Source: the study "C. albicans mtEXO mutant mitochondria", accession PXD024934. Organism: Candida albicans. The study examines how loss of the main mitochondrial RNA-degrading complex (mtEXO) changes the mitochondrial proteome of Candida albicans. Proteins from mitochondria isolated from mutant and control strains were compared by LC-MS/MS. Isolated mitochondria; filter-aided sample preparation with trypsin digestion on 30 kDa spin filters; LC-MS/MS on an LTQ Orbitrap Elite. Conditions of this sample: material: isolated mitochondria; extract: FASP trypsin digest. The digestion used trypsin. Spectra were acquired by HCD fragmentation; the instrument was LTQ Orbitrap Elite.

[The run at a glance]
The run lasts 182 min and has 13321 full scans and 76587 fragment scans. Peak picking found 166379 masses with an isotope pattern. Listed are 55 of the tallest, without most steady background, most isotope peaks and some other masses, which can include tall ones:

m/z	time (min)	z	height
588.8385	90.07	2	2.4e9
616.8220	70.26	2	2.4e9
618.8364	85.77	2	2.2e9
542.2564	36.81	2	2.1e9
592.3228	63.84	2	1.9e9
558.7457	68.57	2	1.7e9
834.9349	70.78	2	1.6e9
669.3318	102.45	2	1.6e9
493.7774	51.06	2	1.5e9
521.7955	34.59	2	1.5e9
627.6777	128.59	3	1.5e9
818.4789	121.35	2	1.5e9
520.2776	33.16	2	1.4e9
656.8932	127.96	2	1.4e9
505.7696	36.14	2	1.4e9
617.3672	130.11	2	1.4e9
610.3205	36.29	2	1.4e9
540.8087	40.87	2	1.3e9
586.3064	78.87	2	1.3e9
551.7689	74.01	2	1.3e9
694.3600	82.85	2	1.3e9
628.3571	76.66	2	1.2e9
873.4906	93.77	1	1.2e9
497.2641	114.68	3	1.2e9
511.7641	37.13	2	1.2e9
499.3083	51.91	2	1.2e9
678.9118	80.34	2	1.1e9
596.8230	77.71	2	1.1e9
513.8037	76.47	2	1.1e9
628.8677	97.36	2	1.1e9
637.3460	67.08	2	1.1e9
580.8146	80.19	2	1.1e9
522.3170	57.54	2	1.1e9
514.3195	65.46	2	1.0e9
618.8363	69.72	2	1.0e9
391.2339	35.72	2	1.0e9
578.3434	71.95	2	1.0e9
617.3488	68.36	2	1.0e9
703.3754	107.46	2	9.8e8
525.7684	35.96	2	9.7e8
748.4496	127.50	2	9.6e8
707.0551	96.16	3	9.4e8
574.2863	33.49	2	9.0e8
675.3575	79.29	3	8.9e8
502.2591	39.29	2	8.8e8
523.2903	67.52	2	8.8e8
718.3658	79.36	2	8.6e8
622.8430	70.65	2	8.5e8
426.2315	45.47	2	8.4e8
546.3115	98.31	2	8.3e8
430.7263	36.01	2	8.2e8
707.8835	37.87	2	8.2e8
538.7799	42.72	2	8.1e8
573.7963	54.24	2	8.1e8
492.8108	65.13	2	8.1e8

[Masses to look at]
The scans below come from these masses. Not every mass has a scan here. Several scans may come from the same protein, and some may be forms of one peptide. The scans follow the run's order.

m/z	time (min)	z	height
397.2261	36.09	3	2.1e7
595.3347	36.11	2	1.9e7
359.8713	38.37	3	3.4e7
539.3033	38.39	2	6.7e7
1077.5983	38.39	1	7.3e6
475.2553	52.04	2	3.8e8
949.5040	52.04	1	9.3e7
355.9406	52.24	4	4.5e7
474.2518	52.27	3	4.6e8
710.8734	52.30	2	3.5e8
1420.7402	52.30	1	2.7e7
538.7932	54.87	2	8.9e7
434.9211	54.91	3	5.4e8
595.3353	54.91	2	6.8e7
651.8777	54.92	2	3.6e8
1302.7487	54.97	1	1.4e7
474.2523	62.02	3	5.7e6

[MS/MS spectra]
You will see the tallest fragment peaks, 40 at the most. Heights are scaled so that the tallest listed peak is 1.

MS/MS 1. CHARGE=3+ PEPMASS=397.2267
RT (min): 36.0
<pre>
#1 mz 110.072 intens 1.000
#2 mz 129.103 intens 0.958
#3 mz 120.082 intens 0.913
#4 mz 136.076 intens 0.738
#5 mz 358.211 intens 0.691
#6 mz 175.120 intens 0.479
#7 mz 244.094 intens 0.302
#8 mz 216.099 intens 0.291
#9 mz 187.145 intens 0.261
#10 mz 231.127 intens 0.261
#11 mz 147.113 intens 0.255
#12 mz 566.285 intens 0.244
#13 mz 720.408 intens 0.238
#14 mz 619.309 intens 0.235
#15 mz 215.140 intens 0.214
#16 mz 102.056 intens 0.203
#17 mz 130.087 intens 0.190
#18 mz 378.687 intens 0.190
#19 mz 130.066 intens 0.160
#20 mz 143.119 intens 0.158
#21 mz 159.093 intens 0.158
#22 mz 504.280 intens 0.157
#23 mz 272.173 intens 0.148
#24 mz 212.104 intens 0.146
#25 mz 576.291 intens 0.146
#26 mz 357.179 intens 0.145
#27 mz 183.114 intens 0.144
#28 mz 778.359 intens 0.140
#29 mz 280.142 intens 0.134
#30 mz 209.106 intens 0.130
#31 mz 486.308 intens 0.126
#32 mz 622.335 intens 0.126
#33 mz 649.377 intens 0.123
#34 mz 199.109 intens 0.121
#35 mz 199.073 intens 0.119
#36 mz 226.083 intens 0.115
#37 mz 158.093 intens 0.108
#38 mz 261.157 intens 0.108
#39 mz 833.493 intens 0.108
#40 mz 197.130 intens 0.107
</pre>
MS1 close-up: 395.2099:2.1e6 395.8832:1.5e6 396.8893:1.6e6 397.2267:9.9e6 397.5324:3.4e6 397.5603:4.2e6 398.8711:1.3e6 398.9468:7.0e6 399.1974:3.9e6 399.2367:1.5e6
Proposed peptides:
#1 LNELAYKPNK (99%)
Source protein: Cytochrome c oxidase subunit (COX13, Q5ALV9)
Fragment assignments: 102.056 immonium E | 129.103 y1-H2O | 130.087 y1-NH3 | 136.076 immonium Y | 147.113 y1 | 261.157 y2 | 357.179 b3 | 358.211 y3 | 486.308 y4 | 720.408 y6 | 833.493 y7

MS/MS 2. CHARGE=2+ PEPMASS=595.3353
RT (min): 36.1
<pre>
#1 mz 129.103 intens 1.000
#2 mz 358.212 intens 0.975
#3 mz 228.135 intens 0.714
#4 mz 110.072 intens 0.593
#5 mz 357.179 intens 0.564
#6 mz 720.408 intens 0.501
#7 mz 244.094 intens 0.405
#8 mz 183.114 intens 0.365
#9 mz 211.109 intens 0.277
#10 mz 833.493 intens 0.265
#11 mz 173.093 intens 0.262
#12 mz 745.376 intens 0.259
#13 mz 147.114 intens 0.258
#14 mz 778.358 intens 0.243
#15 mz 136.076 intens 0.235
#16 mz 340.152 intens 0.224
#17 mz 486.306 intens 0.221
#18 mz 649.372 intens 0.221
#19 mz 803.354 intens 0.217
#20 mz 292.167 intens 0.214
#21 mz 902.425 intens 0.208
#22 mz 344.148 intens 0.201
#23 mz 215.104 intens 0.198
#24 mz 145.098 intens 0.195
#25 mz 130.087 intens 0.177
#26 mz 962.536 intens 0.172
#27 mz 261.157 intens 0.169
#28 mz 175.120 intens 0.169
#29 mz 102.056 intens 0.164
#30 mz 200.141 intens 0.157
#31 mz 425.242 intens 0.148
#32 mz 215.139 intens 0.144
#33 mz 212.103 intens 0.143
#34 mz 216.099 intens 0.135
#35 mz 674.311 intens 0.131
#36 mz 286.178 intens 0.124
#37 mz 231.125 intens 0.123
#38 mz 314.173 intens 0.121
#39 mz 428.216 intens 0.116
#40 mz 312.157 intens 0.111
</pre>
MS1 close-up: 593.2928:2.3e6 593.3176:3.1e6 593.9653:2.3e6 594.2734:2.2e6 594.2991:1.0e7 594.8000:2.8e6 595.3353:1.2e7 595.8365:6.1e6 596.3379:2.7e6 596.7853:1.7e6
The same neutral mass as scan 1, in a different charge state and at about the same time. Shared peaks include that scan's b3, y1, y2, y3, y4, y6 and y7.
Proposed peptides:
#1 LNELAYKPNK (99%)
Source protein: Cytochrome c oxidase subunit (COX13, Q5ALV9)
Fragment assignments: 102.056 immonium E | 129.103 y1-H2O | 130.087 y1-NH3 | 136.076 immonium Y | 147.114 y1 | 200.141 a2 | 211.109 b2-NH3 | 212.103 internal PN | 216.099 internal NE-CO | 228.135 b2 | 244.094 internal NE | 261.157 y2 | 292.167 internal YK | 314.173 internal ELA | 340.152 b3-NH3 | 357.179 b3 | 358.212 y3 | 428.216 internal NELA | 486.306 y4 | 649.372 y5 | 720.408 y6 | 833.493 y7 | 962.536 y8

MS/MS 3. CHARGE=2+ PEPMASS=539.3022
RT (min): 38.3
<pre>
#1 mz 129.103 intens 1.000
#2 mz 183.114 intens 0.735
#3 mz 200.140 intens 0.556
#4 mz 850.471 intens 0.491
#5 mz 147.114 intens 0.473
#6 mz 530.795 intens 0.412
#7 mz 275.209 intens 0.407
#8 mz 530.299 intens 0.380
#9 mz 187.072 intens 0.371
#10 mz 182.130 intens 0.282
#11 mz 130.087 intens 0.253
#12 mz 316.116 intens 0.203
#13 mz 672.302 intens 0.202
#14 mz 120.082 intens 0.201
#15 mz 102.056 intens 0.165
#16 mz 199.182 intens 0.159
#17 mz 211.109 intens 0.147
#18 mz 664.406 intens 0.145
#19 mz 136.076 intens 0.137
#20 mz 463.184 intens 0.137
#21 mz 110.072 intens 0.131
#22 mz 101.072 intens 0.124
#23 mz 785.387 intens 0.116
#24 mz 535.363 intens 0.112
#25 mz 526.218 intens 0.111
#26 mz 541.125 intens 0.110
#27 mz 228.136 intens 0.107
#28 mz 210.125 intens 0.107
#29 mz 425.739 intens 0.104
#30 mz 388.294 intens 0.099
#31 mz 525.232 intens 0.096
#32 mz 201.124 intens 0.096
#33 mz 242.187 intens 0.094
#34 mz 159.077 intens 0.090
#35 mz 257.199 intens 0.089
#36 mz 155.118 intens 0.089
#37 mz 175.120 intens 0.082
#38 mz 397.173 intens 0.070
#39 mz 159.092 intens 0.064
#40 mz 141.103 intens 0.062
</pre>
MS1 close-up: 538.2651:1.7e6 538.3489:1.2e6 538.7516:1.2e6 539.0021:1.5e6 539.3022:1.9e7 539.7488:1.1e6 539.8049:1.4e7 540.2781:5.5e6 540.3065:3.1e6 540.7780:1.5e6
Proposed peptides:
#1 QVGEEFIKK (99%)
Source protein: Cytochrome c oxidase subunit (COX13, Q5ALV9)
Fragment assignments: 101.072 a1 | 102.056 immonium E | 120.082 immonium F | 129.103 y1-H2O | 130.087 y1-NH3 | 147.114 y1 | 159.077 internal GE-CO | 187.072 internal GE | 200.140 a2 | 210.125 b2-H2O | 211.109 b2-NH3 | 228.136 b2 | 242.187 internal IK | 257.199 y2-H2O | 275.209 y2 | 316.116 internal GEE | 388.294 y3 | 397.173 b4-NH3 | 425.739 y7^2 | 463.184 internal GEEF | 525.232 b5-H2O | 526.218 b5-NH3 | 530.299 p-H2O^2 | 530.795 p-NH3^2 | 535.363 y4 | 664.406 y5 | 672.302 b6-H2O | 785.387 b7-H2O | 850.471 y7

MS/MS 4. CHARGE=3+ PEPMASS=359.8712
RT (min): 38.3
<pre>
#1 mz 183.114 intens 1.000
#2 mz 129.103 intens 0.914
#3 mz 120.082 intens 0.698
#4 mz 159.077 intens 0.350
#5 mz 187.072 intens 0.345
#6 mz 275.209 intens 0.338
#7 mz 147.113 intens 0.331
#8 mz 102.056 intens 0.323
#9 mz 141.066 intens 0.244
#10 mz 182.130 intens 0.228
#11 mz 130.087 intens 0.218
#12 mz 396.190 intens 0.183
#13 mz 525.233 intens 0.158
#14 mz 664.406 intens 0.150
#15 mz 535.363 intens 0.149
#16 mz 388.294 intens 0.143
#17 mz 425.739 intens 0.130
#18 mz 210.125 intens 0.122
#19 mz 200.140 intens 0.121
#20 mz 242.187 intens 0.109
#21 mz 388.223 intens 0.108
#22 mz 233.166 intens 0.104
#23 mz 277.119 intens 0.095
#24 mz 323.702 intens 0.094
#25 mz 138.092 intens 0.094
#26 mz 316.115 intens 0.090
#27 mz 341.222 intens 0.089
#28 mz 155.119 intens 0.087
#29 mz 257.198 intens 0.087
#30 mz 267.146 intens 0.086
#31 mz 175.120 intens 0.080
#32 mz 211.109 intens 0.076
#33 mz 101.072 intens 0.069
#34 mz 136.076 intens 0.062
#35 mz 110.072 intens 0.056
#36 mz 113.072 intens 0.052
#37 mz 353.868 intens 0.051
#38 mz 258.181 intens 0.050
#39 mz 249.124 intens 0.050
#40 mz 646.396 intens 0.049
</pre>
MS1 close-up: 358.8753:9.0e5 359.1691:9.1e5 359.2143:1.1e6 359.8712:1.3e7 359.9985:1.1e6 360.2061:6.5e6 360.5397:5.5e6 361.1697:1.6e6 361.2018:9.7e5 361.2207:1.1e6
Same neutral mass as scan 3, at another charge and at about the same time. Recurring here: scan 3's y1, y2, y3, y4, y5 and y7^2.
Proposed peptides:
#1 QVGEEFIKK (99%)
Source protein: Cytochrome c oxidase subunit (COX13, Q5ALV9)
Fragment assignments: 101.072 a1 | 102.056 immonium E | 120.082 immonium F | 129.103 y1-H2O | 130.087 y1-NH3 | 147.113 y1 | 159.077 internal GE-CO | 187.072 internal GE | 200.140 a2 | 210.125 b2-H2O | 211.109 b2-NH3 | 242.187 internal IK | 249.124 internal EF-CO | 257.198 y2-H2O | 258.181 y2-NH3 | 267.146 b3-H2O | 275.209 y2 | 277.119 internal EF | 316.115 internal GEE | 323.702 y5-H2O^2 | 353.868 p-H2O^3 | 388.223 y6-H2O^2 | 388.294 y3 | 396.190 b4-H2O | 425.739 y7^2 | 525.233 b5-H2O | 535.363 y4 | 646.396 y5-H2O | 664.406 y5

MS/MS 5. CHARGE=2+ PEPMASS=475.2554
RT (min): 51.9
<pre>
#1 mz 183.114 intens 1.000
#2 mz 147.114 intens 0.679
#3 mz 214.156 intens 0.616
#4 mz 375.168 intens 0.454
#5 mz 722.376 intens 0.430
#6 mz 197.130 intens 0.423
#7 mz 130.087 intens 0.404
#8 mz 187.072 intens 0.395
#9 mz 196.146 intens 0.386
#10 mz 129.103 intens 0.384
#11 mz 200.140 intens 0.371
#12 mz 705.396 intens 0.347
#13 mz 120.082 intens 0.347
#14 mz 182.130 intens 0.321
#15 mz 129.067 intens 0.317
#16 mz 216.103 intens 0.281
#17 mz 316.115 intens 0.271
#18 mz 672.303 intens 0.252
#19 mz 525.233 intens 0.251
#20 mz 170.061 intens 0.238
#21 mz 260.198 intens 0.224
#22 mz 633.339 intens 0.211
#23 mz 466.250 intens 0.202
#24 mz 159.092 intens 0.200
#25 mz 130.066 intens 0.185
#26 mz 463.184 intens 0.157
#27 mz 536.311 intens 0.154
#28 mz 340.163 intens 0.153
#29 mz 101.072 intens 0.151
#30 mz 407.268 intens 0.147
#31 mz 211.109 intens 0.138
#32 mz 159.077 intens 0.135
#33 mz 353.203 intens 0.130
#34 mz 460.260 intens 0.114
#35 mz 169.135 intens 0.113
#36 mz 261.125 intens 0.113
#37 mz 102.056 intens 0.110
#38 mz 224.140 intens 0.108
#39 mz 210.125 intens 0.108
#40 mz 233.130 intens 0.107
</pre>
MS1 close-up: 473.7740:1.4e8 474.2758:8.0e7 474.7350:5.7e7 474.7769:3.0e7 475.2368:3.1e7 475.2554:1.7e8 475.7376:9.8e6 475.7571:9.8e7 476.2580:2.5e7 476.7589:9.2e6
Compared with scan 3, this peptide measures about 128.09 Da lighter. Shared peaks include that scan's y1. Shifted by that mass: that scan's y3 to 260.198 (y2 here), y4 to 407.268 (y3 here), y5 to 536.311 (y4 here), y7 to 722.376 (y6 here).
Proposed peptides:
#1 QVGEEFIK (99%)
Source protein: Cytochrome c oxidase subunit (COX13, Q5ALV9)
Fragment assignments: 101.072 a1 | 102.056 immonium E | 120.082 immonium F | 129.103 y1-H2O | 130.087 y1-NH3 | 147.114 y1 | 200.140 a2 | 210.125 b2-H2O | 211.109 b2-NH3 | 260.198 y2 | 316.115 internal GEE | 407.268 y3 | 463.184 internal GEEF | 466.250 p-H2O^2 | 525.233 b5-H2O | 536.311 y4 | 672.303 b6-H2O | 722.376 y6

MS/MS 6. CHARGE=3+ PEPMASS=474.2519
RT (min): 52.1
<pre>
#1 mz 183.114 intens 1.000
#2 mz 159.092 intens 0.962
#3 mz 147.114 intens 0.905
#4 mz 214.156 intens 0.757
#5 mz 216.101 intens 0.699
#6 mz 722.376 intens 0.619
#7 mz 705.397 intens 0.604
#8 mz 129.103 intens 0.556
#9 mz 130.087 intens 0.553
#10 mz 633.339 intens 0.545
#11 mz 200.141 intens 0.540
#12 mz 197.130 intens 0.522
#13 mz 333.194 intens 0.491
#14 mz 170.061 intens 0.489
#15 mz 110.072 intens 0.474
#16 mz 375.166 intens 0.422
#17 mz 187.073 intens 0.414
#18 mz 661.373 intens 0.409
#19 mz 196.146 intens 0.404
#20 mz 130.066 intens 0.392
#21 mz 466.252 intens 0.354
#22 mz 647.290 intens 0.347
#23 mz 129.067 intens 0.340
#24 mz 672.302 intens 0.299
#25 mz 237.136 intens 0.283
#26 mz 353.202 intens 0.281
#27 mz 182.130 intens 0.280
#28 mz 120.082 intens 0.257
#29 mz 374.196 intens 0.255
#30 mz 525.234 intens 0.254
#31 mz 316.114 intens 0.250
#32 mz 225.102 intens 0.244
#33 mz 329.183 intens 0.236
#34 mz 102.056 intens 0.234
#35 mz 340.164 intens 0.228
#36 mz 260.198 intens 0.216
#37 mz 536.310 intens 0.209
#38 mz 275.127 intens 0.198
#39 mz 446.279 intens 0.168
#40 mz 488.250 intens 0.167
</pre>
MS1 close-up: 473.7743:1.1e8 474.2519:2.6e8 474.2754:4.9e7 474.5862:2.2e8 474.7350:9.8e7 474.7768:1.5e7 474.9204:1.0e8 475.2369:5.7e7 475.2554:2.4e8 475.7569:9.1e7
Proposed peptides:
#1 VHHSEGITNLWK (99%)
Source protein: Cytochrome c oxidase subunit (COX13, Q5ALV9)
Fragment assignments: 102.056 immonium E | 110.072 immonium H | 129.103 y1-H2O | 130.087 y1-NH3 | 147.114 y1 | 159.092 immonium W | 237.136 b2 | 329.183 internal ITN | 333.194 y2 | 374.196 b3 | 446.279 y3 | 647.290 b6 | 661.373 y5

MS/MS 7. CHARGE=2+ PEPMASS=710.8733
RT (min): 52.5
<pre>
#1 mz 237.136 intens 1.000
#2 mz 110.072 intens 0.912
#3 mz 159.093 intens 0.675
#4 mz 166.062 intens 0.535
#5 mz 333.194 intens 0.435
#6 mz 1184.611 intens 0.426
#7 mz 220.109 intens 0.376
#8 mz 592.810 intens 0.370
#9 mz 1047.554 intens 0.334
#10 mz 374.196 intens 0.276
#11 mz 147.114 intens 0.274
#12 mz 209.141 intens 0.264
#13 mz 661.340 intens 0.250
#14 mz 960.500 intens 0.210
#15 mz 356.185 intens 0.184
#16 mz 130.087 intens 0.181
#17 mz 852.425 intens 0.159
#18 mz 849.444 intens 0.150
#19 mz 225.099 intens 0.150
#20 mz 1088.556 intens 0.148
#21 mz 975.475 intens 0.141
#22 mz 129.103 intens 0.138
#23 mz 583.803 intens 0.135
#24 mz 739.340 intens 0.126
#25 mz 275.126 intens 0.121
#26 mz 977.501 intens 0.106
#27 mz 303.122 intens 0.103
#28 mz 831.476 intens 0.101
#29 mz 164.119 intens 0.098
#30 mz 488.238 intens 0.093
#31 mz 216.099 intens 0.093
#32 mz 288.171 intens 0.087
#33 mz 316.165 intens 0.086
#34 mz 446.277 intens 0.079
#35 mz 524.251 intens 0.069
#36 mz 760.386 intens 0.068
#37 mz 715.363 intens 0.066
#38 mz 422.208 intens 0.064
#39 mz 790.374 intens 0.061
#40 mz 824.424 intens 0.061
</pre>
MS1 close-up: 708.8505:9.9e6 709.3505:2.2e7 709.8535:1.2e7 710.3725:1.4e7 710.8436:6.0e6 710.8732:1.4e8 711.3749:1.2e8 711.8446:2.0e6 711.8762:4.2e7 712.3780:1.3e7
Same neutral mass as scan 6, in a different charge state and at about the same time. Shared peaks include that scan's b2, b3, y1, y2 and y3.
Proposed peptides:
#1 VHHSEGITNLWK (99%)
Source protein: Cytochrome c oxidase subunit (COX13, Q5ALV9)
Fragment assignments: 110.072 immonium H | 129.103 y1-H2O | 130.087 y1-NH3 | 147.114 y1 | 159.093 immonium W | 209.141 a2 | 216.099 internal TN | 225.099 internal HS | 237.136 b2 | 275.126 internal HH | 316.165 y2-NH3 | 333.194 y2 | 356.185 b3-H2O | 374.196 b3 | 422.208 b8-H2O^2 | 446.277 y3 | 488.238 b9^2 | 583.803 y10-H2O^2 | 592.810 y10^2 | 661.340 y11^2 | 831.476 y7 | 975.475 b9 | 1047.554 y9 | 1088.556 b10 | 1184.611 y10

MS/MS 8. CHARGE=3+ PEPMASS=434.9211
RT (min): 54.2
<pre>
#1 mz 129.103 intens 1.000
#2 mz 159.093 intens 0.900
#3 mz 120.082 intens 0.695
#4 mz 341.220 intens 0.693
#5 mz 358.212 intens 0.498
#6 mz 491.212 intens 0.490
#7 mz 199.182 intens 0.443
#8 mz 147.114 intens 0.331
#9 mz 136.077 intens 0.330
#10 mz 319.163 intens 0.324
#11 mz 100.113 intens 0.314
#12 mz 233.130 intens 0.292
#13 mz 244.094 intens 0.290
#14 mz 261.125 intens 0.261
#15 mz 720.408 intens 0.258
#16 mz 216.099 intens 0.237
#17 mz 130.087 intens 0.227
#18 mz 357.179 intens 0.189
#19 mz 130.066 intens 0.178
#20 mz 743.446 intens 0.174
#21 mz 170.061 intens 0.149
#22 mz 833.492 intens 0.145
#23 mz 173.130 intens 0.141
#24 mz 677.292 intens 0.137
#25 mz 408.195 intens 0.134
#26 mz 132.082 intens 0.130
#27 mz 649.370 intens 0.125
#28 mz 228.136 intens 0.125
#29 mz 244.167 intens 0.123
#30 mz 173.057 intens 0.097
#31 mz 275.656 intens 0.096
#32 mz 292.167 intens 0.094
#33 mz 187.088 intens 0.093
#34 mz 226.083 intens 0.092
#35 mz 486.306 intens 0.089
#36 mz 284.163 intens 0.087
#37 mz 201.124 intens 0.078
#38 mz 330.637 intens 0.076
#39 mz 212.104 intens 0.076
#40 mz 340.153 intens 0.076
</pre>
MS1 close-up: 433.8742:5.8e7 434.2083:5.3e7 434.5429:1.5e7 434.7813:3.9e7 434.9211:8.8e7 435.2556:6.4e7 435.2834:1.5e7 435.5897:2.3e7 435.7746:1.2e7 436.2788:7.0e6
Compared with scan 1, this peptide measures about 113.08 Da heavier. The peaks in common include scan 1's y1, y3, y4, y6 and y7.
Proposed peptides:
#1 LLNELAYKPNK (98%)
Source protein: Cytochrome c oxidase subunit (COX13, Q5ALV9)
Fragment assignments: 129.103 y1-H2O | 130.087 y1-NH3 | 136.077 immonium Y | 147.114 y1 | 199.182 a2 | 341.220 b3 | 357.179 internal LNE | 358.212 y3 | 486.306 y4 | 649.370 y5 | 720.408 y6 | 833.492 y7

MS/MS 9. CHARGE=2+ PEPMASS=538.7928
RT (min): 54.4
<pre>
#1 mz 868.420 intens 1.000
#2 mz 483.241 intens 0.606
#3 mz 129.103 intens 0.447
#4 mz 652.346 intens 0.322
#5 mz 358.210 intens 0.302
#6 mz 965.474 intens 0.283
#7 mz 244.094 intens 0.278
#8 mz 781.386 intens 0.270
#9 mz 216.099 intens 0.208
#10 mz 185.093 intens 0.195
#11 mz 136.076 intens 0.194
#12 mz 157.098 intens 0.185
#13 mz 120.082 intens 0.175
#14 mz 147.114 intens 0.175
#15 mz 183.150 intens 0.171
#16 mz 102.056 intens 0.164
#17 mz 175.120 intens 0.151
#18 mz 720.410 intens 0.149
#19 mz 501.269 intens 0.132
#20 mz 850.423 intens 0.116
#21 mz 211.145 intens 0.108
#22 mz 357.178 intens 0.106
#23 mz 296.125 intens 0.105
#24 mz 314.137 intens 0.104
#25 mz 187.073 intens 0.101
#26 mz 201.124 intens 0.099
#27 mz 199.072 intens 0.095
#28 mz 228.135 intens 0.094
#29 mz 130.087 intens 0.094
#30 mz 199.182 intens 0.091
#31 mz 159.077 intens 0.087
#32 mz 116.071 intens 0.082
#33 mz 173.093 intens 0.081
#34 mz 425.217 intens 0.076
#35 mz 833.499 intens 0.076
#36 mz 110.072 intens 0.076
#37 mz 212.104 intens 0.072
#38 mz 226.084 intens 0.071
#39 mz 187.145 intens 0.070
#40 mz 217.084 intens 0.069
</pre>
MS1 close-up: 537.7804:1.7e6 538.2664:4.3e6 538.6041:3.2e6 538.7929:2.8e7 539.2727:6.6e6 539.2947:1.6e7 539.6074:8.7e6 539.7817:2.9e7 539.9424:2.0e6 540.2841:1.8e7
Against scan 2, this peptide measures about 113.08 Da lighter. Shared peaks include that scan's y1, y3, y6 and y7. Moved by the same mass: that scan's b3 to 244.094 (b2 here).
Proposed peptides:
#1 NELAYKPNK (98%)
Source protein: Cytochrome c oxidase subunit (COX13, Q5ALV9)
Fragment assignments: 102.056 immonium E | 129.103 y1-H2O | 130.087 y1-NH3 | 136.076 immonium Y | 147.114 y1 | 216.099 a2 | 226.084 b2-H2O | 244.094 b2 | 357.178 b3 | 358.210 y3 | 720.410 y6 | 833.499 y7

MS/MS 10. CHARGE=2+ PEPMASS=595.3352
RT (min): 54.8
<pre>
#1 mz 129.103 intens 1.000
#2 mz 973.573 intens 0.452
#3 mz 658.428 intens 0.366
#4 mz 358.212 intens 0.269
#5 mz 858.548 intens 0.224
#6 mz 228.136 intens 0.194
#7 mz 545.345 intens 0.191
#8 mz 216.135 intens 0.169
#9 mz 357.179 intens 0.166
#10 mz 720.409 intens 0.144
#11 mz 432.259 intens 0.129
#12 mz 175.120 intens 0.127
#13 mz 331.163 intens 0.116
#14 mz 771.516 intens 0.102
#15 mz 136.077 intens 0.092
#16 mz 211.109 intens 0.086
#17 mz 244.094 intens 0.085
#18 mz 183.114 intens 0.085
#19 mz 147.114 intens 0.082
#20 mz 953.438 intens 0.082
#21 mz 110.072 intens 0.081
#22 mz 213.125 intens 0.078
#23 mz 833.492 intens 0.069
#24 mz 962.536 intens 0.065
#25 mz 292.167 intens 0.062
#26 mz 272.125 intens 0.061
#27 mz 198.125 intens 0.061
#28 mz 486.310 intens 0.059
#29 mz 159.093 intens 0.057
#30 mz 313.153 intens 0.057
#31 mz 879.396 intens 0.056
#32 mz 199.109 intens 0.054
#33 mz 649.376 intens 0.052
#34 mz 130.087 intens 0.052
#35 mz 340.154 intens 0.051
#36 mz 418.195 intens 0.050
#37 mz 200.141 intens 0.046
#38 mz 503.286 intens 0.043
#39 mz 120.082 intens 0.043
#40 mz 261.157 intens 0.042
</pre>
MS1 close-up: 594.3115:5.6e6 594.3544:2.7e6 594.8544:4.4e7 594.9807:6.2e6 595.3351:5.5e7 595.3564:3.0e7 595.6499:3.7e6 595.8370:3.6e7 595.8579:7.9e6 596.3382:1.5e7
The same precursor as scan 2, but 19 min later. Shared peaks include that scan's y1, y2, y3, y4, y5, y6, y7 and y8.
Proposed peptides:
#1 LNELAYKPNK (99%)
Source protein: Cytochrome c oxidase subunit (COX13, Q5ALV9)
Fragment assignments: 129.103 y1-H2O | 130.087 y1-NH3 | 136.077 immonium Y | 147.114 y1 | 200.141 a2 | 211.109 b2-NH3 | 228.136 b2 | 261.157 y2 | 340.154 b3-NH3 | 357.179 b3 | 358.212 y3 | 486.310 y4 | 649.376 y5 | 720.409 y6 | 833.492 y7 | 962.536 y8

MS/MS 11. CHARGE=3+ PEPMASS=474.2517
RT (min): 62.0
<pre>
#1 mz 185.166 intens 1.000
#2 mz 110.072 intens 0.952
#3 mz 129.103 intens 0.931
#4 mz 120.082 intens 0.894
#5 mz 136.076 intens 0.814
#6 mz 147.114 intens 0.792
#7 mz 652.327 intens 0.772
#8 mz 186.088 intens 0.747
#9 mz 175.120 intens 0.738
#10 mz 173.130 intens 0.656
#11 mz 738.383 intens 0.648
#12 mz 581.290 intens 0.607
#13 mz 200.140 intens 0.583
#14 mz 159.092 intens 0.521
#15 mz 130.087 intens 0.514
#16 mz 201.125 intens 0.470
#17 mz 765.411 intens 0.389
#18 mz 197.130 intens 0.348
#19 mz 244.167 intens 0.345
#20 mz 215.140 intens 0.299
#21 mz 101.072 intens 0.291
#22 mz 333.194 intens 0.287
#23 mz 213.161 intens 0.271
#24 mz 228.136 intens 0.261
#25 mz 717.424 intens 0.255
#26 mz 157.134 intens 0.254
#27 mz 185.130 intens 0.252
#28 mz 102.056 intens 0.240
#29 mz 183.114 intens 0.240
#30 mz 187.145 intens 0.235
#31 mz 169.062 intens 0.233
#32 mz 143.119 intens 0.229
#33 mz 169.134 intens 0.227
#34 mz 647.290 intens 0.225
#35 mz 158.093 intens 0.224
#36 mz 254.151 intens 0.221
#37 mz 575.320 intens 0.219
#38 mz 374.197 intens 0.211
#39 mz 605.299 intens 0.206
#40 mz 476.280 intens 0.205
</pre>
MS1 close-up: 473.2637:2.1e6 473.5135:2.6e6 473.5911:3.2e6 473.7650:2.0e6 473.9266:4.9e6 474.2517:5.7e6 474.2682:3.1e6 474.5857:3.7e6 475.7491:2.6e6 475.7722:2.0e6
The same precursor as scan 6, but 10 min later. The peaks in common include scan 6's b3, b6, y1 and y2.
Proposed peptides:
#1 VHHSEGITNLWK (90%)
Source protein: Cytochrome c oxidase subunit (COX13, Q5ALV9)
Fragment assignments: 102.056 immonium E | 110.072 immonium H | 129.103 y1-H2O | 130.087 y1-NH3 | 147.114 y1 | 159.092 immonium W | 333.194 y2 | 374.197 b3 | 647.290 b6 | 652.327 y11-H2O^2

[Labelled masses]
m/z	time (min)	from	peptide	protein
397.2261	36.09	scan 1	LNELAYKPNK	COX13
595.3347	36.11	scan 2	LNELAYKPNK	COX13
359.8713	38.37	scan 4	QVGEEFIKK	COX13
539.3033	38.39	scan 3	QVGEEFIKK	COX13
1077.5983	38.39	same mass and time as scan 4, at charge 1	QVGEEFIKK	COX13
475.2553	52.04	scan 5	QVGEEFIK	COX13
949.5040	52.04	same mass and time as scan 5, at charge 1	QVGEEFIK	COX13
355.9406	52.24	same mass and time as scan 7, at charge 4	VHHSEGITNLWK	COX13
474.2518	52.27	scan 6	VHHSEGITNLWK	COX13
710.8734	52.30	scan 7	VHHSEGITNLWK	COX13
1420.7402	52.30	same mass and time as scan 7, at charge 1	VHHSEGITNLWK	COX13
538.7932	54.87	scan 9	NELAYKPNK	COX13
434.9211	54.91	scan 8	LLNELAYKPNK	COX13
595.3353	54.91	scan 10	LNELAYKPNK	COX13
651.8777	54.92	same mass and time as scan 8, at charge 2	LLNELAYKPNK	COX13
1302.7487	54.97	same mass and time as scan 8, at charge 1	LLNELAYKPNK	COX13
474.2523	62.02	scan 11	VHHSEGITNLWK	COX13

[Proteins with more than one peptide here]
- Scans 1, 2, 3, 4, 5, 6, 7, 8, 9, 10 and 11: 6 peptides of Cytochrome c oxidase subunit (COX13, Q5ALV9). These scans cover residues 23-42 and 47-58 of its 134 residues.